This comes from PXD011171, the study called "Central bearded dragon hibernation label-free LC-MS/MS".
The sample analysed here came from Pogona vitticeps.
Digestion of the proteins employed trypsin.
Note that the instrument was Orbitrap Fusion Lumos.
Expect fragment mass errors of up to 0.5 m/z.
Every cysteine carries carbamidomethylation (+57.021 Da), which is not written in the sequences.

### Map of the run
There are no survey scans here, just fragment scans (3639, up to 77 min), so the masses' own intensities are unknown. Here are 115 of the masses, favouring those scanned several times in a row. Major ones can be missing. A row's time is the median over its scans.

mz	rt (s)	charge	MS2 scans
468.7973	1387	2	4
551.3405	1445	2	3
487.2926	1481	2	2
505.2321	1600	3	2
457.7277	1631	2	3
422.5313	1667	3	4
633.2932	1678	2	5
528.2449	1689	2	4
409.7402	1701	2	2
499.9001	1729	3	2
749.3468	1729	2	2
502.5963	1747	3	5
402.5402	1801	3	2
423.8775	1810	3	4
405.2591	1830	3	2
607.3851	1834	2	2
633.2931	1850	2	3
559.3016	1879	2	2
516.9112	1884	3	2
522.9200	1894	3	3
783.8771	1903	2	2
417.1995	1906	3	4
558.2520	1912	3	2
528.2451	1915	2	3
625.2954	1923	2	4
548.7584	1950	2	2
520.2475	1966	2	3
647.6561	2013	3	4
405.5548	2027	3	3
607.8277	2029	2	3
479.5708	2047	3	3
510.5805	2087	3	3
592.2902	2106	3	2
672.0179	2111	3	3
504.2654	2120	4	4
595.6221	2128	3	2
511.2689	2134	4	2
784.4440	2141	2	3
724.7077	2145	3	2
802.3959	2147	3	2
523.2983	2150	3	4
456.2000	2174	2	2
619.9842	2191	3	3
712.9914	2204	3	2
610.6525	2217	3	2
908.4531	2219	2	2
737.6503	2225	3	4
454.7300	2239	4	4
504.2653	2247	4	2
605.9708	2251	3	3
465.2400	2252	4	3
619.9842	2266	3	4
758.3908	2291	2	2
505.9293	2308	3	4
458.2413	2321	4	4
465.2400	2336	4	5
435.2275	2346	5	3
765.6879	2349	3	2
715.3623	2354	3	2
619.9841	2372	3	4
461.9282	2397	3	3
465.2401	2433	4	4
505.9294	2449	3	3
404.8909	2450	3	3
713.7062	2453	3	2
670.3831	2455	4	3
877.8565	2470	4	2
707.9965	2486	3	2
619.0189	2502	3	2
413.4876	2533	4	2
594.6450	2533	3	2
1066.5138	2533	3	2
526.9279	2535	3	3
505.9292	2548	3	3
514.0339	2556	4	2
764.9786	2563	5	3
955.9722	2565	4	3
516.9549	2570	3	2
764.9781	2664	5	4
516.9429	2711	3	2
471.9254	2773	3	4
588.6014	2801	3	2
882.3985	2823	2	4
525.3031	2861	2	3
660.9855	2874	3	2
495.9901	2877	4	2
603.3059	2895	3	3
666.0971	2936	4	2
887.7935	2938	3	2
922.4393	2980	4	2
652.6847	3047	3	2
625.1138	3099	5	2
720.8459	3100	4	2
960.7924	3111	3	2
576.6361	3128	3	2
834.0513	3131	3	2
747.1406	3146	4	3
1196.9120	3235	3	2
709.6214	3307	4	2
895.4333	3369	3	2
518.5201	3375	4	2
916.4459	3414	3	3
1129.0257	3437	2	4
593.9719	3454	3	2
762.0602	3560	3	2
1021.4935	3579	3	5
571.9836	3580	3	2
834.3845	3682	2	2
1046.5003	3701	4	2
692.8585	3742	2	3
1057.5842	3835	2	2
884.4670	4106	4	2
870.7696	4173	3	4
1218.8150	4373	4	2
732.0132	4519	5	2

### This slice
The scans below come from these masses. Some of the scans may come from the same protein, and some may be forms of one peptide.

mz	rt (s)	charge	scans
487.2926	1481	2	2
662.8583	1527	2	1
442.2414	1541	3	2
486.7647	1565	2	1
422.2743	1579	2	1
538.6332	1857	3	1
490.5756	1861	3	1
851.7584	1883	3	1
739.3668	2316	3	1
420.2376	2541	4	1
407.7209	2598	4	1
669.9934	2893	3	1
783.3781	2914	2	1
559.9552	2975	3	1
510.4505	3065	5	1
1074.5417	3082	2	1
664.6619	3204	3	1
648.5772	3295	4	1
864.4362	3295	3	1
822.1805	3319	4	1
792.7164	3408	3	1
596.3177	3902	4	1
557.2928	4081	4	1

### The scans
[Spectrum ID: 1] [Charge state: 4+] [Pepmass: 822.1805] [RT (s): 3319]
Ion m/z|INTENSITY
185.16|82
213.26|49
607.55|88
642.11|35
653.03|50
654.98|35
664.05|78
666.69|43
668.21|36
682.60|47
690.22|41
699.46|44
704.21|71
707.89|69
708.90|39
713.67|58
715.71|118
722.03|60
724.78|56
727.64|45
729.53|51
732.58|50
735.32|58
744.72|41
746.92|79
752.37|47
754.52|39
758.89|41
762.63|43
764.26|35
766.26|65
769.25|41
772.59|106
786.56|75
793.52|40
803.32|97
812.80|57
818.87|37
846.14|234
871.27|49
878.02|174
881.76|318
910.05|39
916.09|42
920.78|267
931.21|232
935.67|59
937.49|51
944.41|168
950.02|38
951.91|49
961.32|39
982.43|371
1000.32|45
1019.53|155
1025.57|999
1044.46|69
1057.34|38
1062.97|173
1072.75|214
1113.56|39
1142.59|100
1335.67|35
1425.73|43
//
Peak annotations: no ion series assigned
Proposed sequence: not identified

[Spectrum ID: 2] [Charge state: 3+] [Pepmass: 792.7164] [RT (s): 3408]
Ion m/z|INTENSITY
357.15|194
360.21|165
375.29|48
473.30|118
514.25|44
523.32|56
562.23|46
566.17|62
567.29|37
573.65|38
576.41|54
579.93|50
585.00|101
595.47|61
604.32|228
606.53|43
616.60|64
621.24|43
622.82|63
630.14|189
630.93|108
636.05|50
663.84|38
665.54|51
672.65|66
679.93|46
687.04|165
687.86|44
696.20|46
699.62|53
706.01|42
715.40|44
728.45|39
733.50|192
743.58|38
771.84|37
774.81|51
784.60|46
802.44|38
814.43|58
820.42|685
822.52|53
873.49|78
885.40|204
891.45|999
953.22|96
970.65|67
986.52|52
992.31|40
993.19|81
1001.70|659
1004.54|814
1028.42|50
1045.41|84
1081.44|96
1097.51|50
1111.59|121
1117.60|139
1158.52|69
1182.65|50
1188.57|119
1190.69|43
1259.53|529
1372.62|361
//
Peak annotations: b3-18 (357.15), y3 (360.21), b3 (375.29), y4 (473.30), y5 (604.32), b12(2+) (687.04), y6-18 (715.40), y6 (733.50), b13(2+) (743.58), y7-18 (802.44), y7 (820.42), b15(2+) (822.52), y8-18 (873.49), y8 (891.45), y17(2+) (953.22), y9-18 (986.52), y18(2+) (1001.70), y9 (1004.54), y19(2+) (1081.44), y10 (1117.60), y11 or b10 (1188.57), b11 (1259.53), b12 (1372.62)
Proposed sequence: ITCPPEKDSCAIIASEMLGQR
Confidence: confident, 99%

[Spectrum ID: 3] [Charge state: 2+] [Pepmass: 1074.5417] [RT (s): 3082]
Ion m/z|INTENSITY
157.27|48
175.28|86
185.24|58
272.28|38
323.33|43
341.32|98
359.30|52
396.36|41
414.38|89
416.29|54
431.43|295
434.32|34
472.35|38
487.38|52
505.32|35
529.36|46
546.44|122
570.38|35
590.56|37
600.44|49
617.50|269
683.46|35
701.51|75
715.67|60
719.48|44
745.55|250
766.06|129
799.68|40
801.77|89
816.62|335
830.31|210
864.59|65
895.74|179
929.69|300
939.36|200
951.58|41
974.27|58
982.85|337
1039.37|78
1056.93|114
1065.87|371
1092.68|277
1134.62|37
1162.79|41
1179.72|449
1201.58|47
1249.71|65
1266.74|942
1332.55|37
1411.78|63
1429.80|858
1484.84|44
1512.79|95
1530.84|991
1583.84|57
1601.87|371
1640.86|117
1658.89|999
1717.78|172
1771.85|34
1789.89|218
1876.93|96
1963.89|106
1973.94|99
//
Peak annotations: y1 (175.28), b2 (185.24), b3 (272.28), b4-18 (341.32), b4 (359.30), y3-17 (414.38), y3 (431.43), b5-18 (472.35), y4 (546.44), y5 (617.50), b8-18 (701.51), y12(2+) (715.67), b8 (719.48), y6 (745.55), y13(2+) (766.06), y7-17 (799.68), y14(2+) (801.77), y7 (816.62), y15(2+) (830.31), b9-18 (864.59), y16(2+) (895.74), y8 (929.69), y17(2+) (939.36), b10-18 (951.58), y18(2+) (982.85), p-18(2+) (1065.87), y9 (1092.68), y10-17 (1162.79), y10 (1179.72), b12-18 (1201.58), y11-17 (1249.71), y11 (1266.74), b13 (1332.55), y12-18 (1411.78), y12 (1429.80), y13-18 (1512.79), y13 (1530.84), y14-18 (1583.84), y14 (1601.87), y15-18 (1640.86), y15 (1658.89), b17 (1717.78), y16-18 (1771.85), y16 (1789.89), y17 (1876.93), y18 (1963.89), b19 (1973.94)
Proposed sequence: ALSSMGATYSSYLAKADQKR
Confidence: confident, 99%

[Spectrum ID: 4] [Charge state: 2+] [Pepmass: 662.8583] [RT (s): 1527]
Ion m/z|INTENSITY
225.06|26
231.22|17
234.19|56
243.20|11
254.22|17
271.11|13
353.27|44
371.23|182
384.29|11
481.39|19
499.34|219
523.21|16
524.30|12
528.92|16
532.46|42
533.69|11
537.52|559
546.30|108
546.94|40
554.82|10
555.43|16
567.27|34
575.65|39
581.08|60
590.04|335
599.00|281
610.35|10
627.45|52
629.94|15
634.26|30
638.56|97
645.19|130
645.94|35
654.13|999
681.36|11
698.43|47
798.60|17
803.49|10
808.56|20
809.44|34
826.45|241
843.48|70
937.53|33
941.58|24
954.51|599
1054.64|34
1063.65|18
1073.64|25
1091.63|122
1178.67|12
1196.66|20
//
Peak annotations: y2 (234.19), a2 (243.20), b2-17 (254.22), y3-18 (353.27), y3 (371.23), b3 (384.29), b4 or y4 (499.34), b9-18(2+) (537.52), b9(2+) (546.30), b10(2+) (590.04), p-18(2+) (654.13), y7 or b7 (826.45), b8-17 (937.53), y8 (941.58), b8 (954.51), y9 (1054.64), b9-18 (1073.64), b9 (1091.63), b10 (1178.67)
Proposed sequence: NRIDQAQKHSK
Confidence: confident, 99%

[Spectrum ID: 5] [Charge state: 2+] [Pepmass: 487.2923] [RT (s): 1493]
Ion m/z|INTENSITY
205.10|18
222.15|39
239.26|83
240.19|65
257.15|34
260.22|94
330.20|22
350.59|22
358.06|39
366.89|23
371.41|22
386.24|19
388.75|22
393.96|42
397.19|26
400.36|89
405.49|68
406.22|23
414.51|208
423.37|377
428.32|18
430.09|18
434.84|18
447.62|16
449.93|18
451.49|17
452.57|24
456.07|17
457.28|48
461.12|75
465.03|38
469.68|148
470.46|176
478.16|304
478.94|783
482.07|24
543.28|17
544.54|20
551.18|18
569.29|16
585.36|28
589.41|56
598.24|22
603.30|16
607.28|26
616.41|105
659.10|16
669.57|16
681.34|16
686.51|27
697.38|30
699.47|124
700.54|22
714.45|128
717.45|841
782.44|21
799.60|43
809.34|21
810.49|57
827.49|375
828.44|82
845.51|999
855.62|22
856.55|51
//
Peak annotations: b2-18 (239.26), b2 (257.15), y2 (260.22), a3 (330.20), b7(2+) or y7-18(2+) (414.51), y7(2+) (423.37), p-18(2+) (478.16), b5 (585.36), y5 (616.41), b6-17 (697.38), y6-18 (699.47), y6-18 13C (700.54), b6 (714.45), y6 (717.45), b7-17 (810.49), b7 (827.49), y7 (845.51)
Proposed sequence: KQTARELK
Confidence: probable, 90%

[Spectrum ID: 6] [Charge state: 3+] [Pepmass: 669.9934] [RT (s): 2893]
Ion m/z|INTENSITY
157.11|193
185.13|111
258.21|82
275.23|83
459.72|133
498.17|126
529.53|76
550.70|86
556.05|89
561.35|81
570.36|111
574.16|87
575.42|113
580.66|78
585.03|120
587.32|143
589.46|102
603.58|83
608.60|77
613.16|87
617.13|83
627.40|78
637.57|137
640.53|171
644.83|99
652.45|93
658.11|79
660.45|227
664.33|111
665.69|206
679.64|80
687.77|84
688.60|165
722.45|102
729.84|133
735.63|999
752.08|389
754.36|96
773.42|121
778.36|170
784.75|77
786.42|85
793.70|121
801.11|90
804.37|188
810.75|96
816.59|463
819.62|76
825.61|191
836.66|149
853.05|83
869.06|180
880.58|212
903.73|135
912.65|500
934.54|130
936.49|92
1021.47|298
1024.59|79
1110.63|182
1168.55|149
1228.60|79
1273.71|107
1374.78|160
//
Compared with scan 3, this peptide measures about 140.11 Da lighter. Recurring here: that scan's b2. Shifted by that mass, divided by the ion's charge: scan 3's y16(2+) to 825.61 (y15(2+) here), y17(2+) to 869.06 (y16(2+) here), y18(2+) to 912.65 (y17(2+) here).
Peak annotations: a2 (157.11), b2 (185.13), y2-17 (258.21), y2 (275.23), y10(2+) (556.05), y5 (589.46), y17(3+) (608.60), y11(2+) (637.57), y6 (660.45), p-18(3+) (664.33), y12(2+) (687.77), b8 (735.63), y14(2+) (752.08), y7 (773.42), b16-18(2+) (801.11), y15-18(2+) (816.59), y15(2+) (825.61), y16(2+) (869.06), y17(2+) (912.65), y8 (936.49), y10 (1110.63), y11 (1273.71), y12 (1374.78)
Proposed sequence: ALSSM[Oxidation]GATYSSYLAKADQK
Confidence: confident, 99%

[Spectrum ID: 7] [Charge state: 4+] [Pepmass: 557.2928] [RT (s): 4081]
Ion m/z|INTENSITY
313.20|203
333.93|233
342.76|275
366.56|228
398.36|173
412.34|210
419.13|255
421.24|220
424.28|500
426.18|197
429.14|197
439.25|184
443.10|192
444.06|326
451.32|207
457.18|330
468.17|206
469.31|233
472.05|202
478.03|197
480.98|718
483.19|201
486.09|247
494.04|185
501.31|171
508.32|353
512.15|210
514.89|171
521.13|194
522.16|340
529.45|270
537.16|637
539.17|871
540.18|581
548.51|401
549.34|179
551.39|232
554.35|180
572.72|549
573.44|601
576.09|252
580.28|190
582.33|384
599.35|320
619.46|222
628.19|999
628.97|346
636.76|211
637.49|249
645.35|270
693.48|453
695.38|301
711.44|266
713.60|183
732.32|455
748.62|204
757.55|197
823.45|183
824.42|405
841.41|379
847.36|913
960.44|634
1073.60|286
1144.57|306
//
Peak annotations: b7(2+) (421.24), y7(2+) (424.28), b4-18 (468.17), b8(2+) (478.03), b4 (486.09), y4 (508.32), y9(2+) (537.16), y10(2+) (572.72), b5-17 (582.33), b5 (599.35), y11(2+) (636.76), y5 (645.35), y12(2+) (693.48), b6-17 (695.38), y6 (732.32), b7-18 (823.45), b7-17 (824.42), b7 (841.41), y7 (847.36), y8 (960.44), y9 (1073.60), y10 (1144.57)
Proposed sequence: QNKDLIELQALIDSHFEGR
Confidence: confident, 99%

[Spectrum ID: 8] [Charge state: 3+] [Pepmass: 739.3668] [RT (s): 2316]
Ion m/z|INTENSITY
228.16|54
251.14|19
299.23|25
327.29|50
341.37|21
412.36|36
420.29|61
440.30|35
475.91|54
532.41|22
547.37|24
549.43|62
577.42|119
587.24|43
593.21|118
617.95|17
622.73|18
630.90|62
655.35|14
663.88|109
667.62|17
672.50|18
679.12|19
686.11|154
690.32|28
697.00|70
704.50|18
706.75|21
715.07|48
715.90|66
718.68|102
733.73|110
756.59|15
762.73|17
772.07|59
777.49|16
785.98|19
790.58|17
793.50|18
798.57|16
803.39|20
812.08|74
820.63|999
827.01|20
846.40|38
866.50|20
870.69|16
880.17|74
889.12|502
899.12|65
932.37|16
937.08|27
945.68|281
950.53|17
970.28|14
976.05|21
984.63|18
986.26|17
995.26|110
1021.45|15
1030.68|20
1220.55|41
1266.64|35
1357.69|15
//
Peak annotations: b3 (228.16), a4 (299.23), b4 (327.29), a5 (412.36), y4 (420.29), b5 (440.30), y8(2+) (475.91), y14(3+) (547.37), a6 (549.43), b6 (577.42), y15(3+) (593.21), y16(3+) (630.90), y17(3+) (663.88), y11(2+) (686.11), y18(3+) (697.00), y19(3+) (715.90), p-18(3+) (733.73), y13(2+) (772.07), y14(2+) (820.63), b9 (846.40), y15(2+) (889.12), b16(2+) (899.12), y16(2+) (945.68), y17(2+) (995.26), b12 (1266.64)
Proposed sequence: AGVVLHPGDKYEMRQDGTSR
Confidence: confident, 99%

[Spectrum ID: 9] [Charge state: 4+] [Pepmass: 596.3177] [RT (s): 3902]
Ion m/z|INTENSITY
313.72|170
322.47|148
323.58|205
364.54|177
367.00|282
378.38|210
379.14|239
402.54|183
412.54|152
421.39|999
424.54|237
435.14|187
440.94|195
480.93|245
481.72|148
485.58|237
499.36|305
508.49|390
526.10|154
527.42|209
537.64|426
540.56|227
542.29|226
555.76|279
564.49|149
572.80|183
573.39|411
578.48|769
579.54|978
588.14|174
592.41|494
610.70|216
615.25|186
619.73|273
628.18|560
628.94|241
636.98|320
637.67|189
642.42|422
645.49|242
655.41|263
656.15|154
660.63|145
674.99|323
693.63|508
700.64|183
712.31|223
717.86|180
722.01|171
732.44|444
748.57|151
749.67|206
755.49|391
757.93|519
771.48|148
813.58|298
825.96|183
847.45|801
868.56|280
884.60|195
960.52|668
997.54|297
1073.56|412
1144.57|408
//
Relative to scan 7, this peptide measures about 156.10 Da heavier. Shared peaks include scan 7's y6, y7, y8, y9, y10, y10(2+), y11(2+) and y12(2+). Moved by the same mass: that scan's b4 to 642.42 (b5 here), b5 to 755.49 (b6 here), b7 to 997.54 (b8 here).
Peak annotations: b6(2+) (378.38), y8(2+) (480.93), b8(2+) or a4 (499.36), y4 (508.49), b4 (527.42), y10(2+) (572.80), y11(2+) (636.98), b5 (642.42), y5 (645.49), b11(2+) (655.41), b17(3+) (674.99), y12(2+) (693.63), y6 (732.44), b6 (755.49), y13(2+) (757.93), b14(2+) (825.96), y7 (847.45), b7 (868.56), y8 (960.52), b8 (997.54), y9 (1073.56), y10 (1144.57)
Proposed sequence: RQNKDLIELQALIDSHFEGR
Confidence: confident, 99%

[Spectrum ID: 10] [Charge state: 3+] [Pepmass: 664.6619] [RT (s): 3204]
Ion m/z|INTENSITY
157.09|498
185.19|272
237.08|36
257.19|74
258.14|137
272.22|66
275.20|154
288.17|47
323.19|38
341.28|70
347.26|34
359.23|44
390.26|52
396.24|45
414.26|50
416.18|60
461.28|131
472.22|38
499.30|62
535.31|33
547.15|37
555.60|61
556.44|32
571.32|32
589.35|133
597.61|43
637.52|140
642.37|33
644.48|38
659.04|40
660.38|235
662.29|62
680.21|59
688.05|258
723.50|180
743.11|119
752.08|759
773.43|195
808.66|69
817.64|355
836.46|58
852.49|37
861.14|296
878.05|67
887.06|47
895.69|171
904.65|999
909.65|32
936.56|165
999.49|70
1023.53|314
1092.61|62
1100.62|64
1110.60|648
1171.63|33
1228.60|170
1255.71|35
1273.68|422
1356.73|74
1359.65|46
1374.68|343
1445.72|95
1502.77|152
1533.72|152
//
Relative to scan 6, this peptide measures about 15.99 Da lighter. Shared peaks include scan 6's y7, y8, y10, y11, y11(2+), y12, y12(2+) and y14(2+). Moved by the same mass, divided by the ion's charge: scan 6's y15(2+) to 817.64, y16(2+) to 861.14, y17(2+) to 904.65.
Peak annotations: a2 (157.09), b2 (185.19), y2-18 (257.19), y2-17 (258.14), b3 (272.22), y2 (275.20), b4-18 (341.28), b4 (359.23), y3 (390.26), y4 (461.28), b5-18 (472.22), y5-18 (571.32), y5 (589.35), y11(2+) (637.52), y6-18 (642.37), y6 (660.38), y12(2+) (688.05), y13(2+) (723.50), y14-18(2+) (743.11), y14(2+) (752.08), y7 (773.43), y15(2+) (817.64), y16(2+) (861.14), y17-18(2+) (895.69), y17(2+) (904.65), y8 (936.56), y9 (1023.53), y10-18 (1092.61), y10 (1110.60), y11-18 (1255.71), y11 (1273.68), y12-18 (1356.73), y12 (1374.68), y13 (1445.72), y14 (1502.77)
Proposed sequence: ALSSMGATYSSYLAKADQK
Confidence: confident, 99%

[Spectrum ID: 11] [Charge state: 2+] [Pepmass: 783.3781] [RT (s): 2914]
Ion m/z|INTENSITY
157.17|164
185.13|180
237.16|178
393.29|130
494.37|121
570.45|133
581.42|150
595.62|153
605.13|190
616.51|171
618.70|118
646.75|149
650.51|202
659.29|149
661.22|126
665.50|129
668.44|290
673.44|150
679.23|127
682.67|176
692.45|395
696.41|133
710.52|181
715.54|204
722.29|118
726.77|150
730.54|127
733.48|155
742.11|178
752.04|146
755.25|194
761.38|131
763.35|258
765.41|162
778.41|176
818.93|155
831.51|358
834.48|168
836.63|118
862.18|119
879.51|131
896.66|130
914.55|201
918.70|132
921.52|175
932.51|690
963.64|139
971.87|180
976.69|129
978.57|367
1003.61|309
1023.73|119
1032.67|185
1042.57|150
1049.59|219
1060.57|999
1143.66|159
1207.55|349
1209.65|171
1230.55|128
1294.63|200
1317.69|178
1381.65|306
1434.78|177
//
Relative to scan 6, the neutral mass is about 442.22 Da lighter. Shared peaks include scan 6's b2. Shifted by that mass: scan 6's y8 to 494.37 (y4 here), y10 to 668.44 (y6 here), y11 to 831.51 (y7 here), y12 to 932.51 (y8 here).
Peak annotations: a2 (157.17), b2 (185.13), y4 (494.37), y5 (581.42), y6 (668.44), y7 (831.51), y8 (932.51), y9 (1003.61), y10-18 (1042.57), y10 (1060.57), y11 (1207.55), y12 (1294.63), y13 (1381.65)
Proposed sequence: ALSSM[Oxidation]GATYSSYLAK
Confidence: confident, 99%

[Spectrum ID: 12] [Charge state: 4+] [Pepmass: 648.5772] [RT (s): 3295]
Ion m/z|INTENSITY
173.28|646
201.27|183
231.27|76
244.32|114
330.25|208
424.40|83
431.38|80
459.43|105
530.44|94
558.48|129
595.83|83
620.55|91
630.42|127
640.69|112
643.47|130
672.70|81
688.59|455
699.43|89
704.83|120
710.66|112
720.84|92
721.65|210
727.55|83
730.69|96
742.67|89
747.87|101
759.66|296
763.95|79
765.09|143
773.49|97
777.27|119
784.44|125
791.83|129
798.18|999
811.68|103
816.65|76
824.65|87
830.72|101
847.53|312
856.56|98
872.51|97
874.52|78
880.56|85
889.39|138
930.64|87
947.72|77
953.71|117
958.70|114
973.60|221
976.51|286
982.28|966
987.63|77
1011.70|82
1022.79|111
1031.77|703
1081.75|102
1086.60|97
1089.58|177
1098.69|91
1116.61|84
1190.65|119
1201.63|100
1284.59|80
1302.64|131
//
Peak annotations: a2 (173.28), b2 (201.27), y2 (244.32), y7(2+) (424.40), b4 (431.38), y4 (459.43), b5 (530.44), y5 (558.48), y10(2+) (595.83), y20(3+) (759.66), y21(3+) (798.18), y14(2+) (824.65), y7 (847.53), y16(2+) (953.71), y8 (976.51), y17(2+) (982.28), y18(2+) (1031.77), y9 (1089.58), y10 (1190.65)
Proposed sequence: SLDDVVGEERSTLTLECEVSKPK
Confidence: confident, 99%

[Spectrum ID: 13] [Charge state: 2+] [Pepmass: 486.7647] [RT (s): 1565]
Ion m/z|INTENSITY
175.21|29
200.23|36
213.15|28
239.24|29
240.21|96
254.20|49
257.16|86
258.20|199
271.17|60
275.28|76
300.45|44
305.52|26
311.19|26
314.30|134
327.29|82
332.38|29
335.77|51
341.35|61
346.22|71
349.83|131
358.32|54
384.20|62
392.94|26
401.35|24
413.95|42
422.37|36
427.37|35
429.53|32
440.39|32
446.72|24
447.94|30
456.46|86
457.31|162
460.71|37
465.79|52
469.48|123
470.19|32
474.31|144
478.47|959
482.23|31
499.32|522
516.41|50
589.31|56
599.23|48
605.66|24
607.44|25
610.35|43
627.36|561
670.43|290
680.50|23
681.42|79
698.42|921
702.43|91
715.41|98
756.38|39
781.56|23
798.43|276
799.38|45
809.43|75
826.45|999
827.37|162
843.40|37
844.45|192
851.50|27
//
Relative to scan 4, this peptide measures about 352.19 Da lighter. Shared peaks include that scan's b3. Moved by the same mass: scan 4's b10 to 826.45 (b7 here), y8 to 589.31 (y5 here), y9 to 702.43 (y6 here).
Peak annotations: b2-17 (254.20), y2-18 (257.16), y2-17 (258.20), b2 (271.17), y2 (275.28), b5(2+) (314.30), y3 (346.22), b6(2+) (349.83), b3 (384.20), y4-17 (457.31), y4 (474.31), b4-17 (482.23), b4 (499.32), y5 (589.31), b5-17 (610.35), b5 (627.36), a6 (670.43), b6-17 (681.42), b6 (698.42), y6 (702.43), a7 (798.43), b7-17 (809.43), b7 (826.45), b7 13C (827.37)
Proposed sequence: NRIDQAQK
Confidence: confident, 99%

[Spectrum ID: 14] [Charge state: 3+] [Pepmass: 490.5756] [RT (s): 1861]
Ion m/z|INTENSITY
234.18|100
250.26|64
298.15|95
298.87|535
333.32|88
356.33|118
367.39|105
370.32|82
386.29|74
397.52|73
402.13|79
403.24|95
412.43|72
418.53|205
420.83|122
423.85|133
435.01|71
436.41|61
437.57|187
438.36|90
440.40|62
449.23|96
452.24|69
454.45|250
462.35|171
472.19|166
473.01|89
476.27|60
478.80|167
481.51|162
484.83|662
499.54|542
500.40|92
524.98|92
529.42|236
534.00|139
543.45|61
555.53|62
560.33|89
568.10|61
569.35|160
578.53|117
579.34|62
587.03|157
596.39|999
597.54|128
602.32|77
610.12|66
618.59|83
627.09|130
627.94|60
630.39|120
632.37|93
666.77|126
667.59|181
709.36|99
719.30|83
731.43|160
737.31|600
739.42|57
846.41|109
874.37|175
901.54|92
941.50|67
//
Peak annotations: y5(2+) (250.26), b2 (298.15), y6(2+) (298.87), y7(2+) (367.39), y4 (402.13), b4 (472.19), p-18(3+) (484.83), y10(2+) or y5 (499.54), y11(2+) (543.45), b5 (569.35), y12(2+) (587.03), y6 (596.39), y6 13C (597.54), y13(2+) (666.77), b7-18 (719.30), b7 (737.31), b8 (874.37), y9 (901.54)
Proposed sequence: HCSSPPAHPPGVAR
Confidence: confident, 99%

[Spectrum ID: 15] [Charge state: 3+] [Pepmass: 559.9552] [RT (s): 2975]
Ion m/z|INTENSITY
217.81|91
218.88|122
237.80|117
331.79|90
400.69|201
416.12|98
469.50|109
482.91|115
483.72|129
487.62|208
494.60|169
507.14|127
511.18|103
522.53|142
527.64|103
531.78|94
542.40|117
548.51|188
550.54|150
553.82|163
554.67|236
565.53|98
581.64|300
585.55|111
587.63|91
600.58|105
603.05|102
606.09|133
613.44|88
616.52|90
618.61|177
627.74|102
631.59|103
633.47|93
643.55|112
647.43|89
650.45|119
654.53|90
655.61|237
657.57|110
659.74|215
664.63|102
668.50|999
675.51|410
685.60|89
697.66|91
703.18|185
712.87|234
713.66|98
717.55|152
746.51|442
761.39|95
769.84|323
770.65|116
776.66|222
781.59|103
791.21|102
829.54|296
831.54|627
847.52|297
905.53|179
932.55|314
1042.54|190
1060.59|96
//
Against scan 11, the neutral mass is about 112.10 Da heavier. Shared peaks include that scan's y4, y5, y6, y7, y8 and y10.
Peak annotations: b5-18 (469.50), b5 (487.62), y4 (494.60), y5 (581.64), b6 (618.61), b7-18 (657.57), y6 (668.50), b7 (675.51), b8 (746.51), y7 (831.54), b9 (847.52), y8 (932.55), y10 (1060.59)
Proposed sequence: KALSSMGATYSSYLAK
Confidence: confident, 99%

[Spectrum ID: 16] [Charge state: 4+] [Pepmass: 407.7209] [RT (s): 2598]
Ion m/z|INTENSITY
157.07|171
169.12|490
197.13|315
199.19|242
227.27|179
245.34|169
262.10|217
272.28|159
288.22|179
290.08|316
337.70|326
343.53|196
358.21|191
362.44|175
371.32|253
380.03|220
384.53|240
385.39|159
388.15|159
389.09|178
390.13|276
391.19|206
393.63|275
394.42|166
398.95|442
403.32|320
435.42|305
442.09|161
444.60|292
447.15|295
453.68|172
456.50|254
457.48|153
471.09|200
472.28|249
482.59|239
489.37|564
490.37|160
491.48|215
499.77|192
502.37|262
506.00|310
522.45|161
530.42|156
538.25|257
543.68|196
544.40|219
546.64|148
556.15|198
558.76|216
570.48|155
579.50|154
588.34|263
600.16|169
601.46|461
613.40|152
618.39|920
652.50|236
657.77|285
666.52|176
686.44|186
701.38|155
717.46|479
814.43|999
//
Peak annotations: a2 (262.10), b2 (290.08), y8(3+) (337.70), b6(2+) (358.21), b7-18(2+) or y6-18(2+) (398.95), b8(2+) (456.50), b4-18 or y3-17 (472.28), y3 (489.37), y3 13C (490.37), y8(2+) or b9(2+) (506.00), y10(2+) (613.40), y4 or b5 (618.39), y5 (717.46), b7 or y6 (814.43)
Proposed sequence: CELSKPVPVEWRK
Confidence: confident, 99%

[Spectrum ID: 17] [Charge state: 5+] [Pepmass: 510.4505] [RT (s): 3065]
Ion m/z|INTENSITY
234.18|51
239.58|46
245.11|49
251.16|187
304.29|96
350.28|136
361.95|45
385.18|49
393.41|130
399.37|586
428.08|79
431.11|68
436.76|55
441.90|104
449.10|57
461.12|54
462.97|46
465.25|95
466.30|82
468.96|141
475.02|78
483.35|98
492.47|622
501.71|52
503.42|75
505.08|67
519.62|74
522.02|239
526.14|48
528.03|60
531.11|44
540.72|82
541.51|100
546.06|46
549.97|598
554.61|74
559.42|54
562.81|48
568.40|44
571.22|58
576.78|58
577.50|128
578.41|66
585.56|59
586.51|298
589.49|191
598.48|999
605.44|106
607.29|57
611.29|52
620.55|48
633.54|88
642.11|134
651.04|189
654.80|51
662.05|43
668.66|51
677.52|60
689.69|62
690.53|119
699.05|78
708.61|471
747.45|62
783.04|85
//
Peak annotations: b2 (251.16), y4(2+) (304.29), b3 (350.28), y7(2+) (492.47), y8(2+) (549.97), y9(2+) (598.48), b11(2+) (605.44), y4 (607.29)
Proposed sequence: LHVVEKFLADGGSPDTCDEFRR
Confidence: confident, 99%

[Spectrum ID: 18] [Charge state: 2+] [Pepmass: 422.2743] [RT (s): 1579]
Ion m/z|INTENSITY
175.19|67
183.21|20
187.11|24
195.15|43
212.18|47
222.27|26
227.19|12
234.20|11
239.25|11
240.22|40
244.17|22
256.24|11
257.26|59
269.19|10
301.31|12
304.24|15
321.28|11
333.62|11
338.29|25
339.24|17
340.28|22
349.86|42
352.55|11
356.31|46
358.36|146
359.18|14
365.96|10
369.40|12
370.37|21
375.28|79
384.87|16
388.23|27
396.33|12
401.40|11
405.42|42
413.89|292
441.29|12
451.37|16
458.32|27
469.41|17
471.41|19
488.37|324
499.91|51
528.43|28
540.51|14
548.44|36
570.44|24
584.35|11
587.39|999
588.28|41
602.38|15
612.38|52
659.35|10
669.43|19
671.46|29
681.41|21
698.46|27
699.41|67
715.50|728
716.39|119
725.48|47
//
Peak annotations: y1 (175.19), b2-17 (240.22), b2 (257.26), b3-18 (338.29), b3 (356.31), y6(2+) (358.36), y3 (375.28), y4 (488.37), y5-17 (570.44), y5 (587.39), y5 13C (588.28), y6-17 (698.46), y6 (715.50), y6 13C (716.39)
Proposed sequence: KKVLAER
Confidence: confident, 99%

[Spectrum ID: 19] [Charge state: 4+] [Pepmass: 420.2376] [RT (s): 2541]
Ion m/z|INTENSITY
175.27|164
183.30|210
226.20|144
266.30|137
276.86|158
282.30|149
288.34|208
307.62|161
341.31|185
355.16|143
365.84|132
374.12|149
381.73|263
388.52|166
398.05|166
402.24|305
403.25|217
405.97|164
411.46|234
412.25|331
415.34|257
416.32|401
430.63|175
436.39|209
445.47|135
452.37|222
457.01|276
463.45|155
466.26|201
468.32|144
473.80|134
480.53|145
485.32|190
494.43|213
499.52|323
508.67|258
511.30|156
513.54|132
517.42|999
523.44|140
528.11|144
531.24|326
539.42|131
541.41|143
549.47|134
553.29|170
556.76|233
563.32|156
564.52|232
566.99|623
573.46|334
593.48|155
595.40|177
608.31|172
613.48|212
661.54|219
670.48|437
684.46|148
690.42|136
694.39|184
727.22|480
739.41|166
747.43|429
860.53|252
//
Peak annotations: y1 (175.27), b2 (226.20), y2 (288.34), b6(2+) (341.31), y3 (416.32), b8(2+) (466.26), y8(2+) (499.52), y13(3+) (517.42), y4 (531.24), y9(2+) (556.76), y10(2+) (613.48), y11(2+) (670.48), y12(2+) (727.22), y6 (747.43), y7 (860.53)
Proposed sequence: KPLNIDHLSEDKLR
Confidence: confident, 99%

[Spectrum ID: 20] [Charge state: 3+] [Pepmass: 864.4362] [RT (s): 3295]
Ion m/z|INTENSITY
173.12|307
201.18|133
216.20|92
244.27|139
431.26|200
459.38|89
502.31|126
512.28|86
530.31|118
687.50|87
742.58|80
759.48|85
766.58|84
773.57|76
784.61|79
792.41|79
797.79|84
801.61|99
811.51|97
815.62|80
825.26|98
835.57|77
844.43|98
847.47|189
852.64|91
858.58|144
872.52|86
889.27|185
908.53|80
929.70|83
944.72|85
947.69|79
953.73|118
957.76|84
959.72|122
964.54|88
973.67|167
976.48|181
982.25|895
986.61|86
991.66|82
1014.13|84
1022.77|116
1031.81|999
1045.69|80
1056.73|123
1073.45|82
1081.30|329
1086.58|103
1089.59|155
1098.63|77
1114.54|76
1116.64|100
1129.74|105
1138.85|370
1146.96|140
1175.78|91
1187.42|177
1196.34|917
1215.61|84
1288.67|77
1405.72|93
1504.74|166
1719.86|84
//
Same neutral mass as scan 12, in a different charge state and at about the same time. Recurring here: scan 12's y7, y8, y9, y16(2+), y17(2+), y18(2+), y20(3+) and y21(3+).
Peak annotations: a2 (173.12), b2 (201.18), b4(2+) (216.20), y2 (244.27), b4 (431.26), y4 (459.38), a5 (502.31), b5-18 (512.28), b5 (530.31), y6 (687.50), y20(3+) (759.48), y21(3+) (797.79), y14-18(2+) or b8 (815.62), y22(3+) (835.57), y7 (847.47), p-18(3+) (858.58), y15(2+) (889.27), y16-18(2+) or b17-17(2+) (944.72), y16(2+) (953.73), y8 (976.48), y17(2+) (982.25), y18-18(2+) (1022.77), y18(2+) (1031.81), y19(2+) (1081.30), y9 (1089.59), y20-18(2+) (1129.74), y20(2+) (1138.85), y21(2+) (1196.34), b12 (1288.67)
Proposed sequence: SLDDVVGEERSTLTLECEVSKPK
Confidence: confident, 99%

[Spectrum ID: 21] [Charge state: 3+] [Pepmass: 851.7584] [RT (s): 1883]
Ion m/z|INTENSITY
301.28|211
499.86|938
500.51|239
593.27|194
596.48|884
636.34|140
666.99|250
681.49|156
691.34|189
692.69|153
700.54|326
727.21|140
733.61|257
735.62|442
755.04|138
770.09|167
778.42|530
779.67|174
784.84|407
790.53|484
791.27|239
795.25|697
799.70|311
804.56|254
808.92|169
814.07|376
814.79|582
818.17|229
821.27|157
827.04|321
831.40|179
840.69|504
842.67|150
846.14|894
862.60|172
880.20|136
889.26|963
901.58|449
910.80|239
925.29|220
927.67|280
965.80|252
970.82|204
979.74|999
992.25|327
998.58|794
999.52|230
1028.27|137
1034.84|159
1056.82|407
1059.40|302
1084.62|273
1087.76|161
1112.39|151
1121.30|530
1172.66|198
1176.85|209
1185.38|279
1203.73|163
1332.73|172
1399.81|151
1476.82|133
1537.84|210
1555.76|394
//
Against scan 14, the neutral mass is about 1083.55 Da heavier. Shared peaks include that scan's y6, y9 and y13(2+). Moved by the same mass: that scan's b4 to 1555.76 (b13 here).
Peak annotations: y10(2+) (499.86), y6 (596.48), y13(2+) (666.99), b11(2+) (691.34), y7 (733.61), y14(2+) (735.62), b13(2+) (778.42), y21(3+) or y15-18(2+) (790.53), y15(2+) (799.70), y8 (804.56), b14-18(2+) (818.17), b14(2+) (827.04), p-18(3+) (846.14), y9 (901.58), b16(2+) (910.80), y17(2+) (927.67), b17(2+) (979.74), y18(2+) (992.25), y10 (998.58), y10 13C (999.52), b18(2+) (1028.27), y19(2+) (1056.82), b9 (1084.62), y20(2+) (1121.30), y12 (1172.66), y21(2+) (1185.38), b10-18 (1203.73), y13 (1332.73), b13 (1555.76)
Proposed sequence: LAQEEEQKKHCSSPPAHPPGVAR
Confidence: confident, 99%

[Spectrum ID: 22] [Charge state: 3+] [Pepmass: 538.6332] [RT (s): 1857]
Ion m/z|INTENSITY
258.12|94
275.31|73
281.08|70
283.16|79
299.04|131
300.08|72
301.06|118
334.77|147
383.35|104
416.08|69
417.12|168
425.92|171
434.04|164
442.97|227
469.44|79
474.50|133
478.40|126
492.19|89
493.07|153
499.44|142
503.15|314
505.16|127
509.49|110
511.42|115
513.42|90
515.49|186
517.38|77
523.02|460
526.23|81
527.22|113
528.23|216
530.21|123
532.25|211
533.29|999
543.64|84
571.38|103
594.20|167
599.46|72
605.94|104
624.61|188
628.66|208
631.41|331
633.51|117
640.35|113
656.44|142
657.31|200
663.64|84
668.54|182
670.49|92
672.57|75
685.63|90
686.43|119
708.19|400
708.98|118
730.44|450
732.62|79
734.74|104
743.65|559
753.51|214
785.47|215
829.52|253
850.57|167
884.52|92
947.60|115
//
Peak annotations: y2 (275.31), b8(2+) (442.97), b5 (528.23), y4 (532.25), y10-18(2+) (599.46), b11(2+) (605.94), y5 (631.41), b6-17 (640.35), b6 (657.31), b12(2+) (670.49), y11(2+) (672.57), y12(2+) (708.19), y6 (730.44), y13(2+) (743.65), b7 (785.47), y7 (829.52), b8 (884.52)
Proposed sequence: KAAQEEKVVVQEQK
Confidence: confident, 99%

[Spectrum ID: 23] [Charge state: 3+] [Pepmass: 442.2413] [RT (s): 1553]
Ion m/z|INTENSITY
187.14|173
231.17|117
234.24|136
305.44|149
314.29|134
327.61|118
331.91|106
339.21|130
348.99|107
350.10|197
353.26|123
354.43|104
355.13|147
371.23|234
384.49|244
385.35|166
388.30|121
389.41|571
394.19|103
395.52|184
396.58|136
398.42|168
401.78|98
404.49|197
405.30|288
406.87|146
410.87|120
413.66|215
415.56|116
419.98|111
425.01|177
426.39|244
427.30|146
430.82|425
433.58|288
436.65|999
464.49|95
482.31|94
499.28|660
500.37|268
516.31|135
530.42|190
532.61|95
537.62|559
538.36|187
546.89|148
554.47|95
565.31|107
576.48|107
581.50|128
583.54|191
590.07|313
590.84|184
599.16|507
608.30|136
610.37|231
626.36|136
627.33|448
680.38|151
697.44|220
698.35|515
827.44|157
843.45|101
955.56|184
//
The same neutral mass as scan 4, at another charge and at about the same time. The peaks in common include that scan's b10(2+), y2 and y3.
Peak annotations: y2 (234.24), y5(2+) or b5(2+) (314.29), y3 (371.23), y7(2+) or b7(2+) (413.66), y4-17 or b4-17 (482.31), y4 or b4 (499.28), b10(2+) (590.07), y5 or b5 (627.33), b6-18 or y6-18 (680.38), y6 or b6 (698.35)
Proposed sequence: NRIDQAQKHSK
Confidence: confident, 99%

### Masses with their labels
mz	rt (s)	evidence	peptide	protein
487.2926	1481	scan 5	KQTARELK	TNNT3
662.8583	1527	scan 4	NRIDQAQKHSK	TNNT3
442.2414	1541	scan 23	NRIDQAQKHSK	TNNT3
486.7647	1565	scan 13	NRIDQAQK	TNNT3
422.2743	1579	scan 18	KKVLAER	TNNT3
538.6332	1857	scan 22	KAAQEEKVVVQEQK	OBSCN
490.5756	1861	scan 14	HCSSPPAHPPGVAR	ANKRD2
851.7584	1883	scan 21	LAQEEEQKKHCSSPPAHPPGVAR	ANKRD2
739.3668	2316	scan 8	AGVVLHPGDKYEMRQDGTSR	OBSCN
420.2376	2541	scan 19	KPLNIDHLSEDKLR	TNNT3
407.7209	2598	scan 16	CELSKPVPVEWRK	OBSCN
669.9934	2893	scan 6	ALSSM[Oxidation]GATYSSYLAKADQK	TNNT3
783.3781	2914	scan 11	ALSSM[Oxidation]GATYSSYLAK	TNNT3
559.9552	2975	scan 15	KALSSMGATYSSYLAK	TNNT3
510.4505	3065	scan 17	LHVVEKFLADGGSPDTCDEFRR	ANKRD2
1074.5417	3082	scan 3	ALSSMGATYSSYLAKADQKR	TNNT3
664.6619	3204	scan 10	ALSSMGATYSSYLAKADQK	TNNT3
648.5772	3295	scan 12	SLDDVVGEERSTLTLECEVSKPK	OBSCN
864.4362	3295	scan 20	SLDDVVGEERSTLTLECEVSKPK	OBSCN
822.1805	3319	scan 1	unknown	-
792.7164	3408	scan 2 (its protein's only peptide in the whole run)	ITCPPEKDSCAIIASEMLGQR	Phospholipase A2 inhibitor and Ly6/PLAUR domain-containing protein-like (A0A6J0VCU1) (rests on one peptide)
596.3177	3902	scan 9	RQNKDLIELQALIDSHFEGR	TNNT3
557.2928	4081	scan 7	QNKDLIELQALIDSHFEGR	TNNT3

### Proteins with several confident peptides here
- Scans 3, 4, 5, 6, 7, 9, 10, 11, 13, 15, 18, 19 and 23: 11 peptides of Troponin T, fast skeletal muscle (TNNT3, A0ABM5FL80). These scans cover residues 46-65, 128-148, 151-165, 167-180 and 216-226 of its 239 residues.
- Scans 8, 12, 16, 20 and 22: 4 peptides of Obscurin isoform X5 (OBSCN, A0ABM5GMQ0). These scans cover residues 1869-1882, 2854-2876, 3848-3860 and 4215-4234 of its 7452 residues.
- Scans 14, 17 and 21: 3 peptides of Ankyrin repeat domain-containing protein 2 (ANKRD2, A0A6J0V636). These scans cover residues 18-40 and 129-150 of its 311 residues.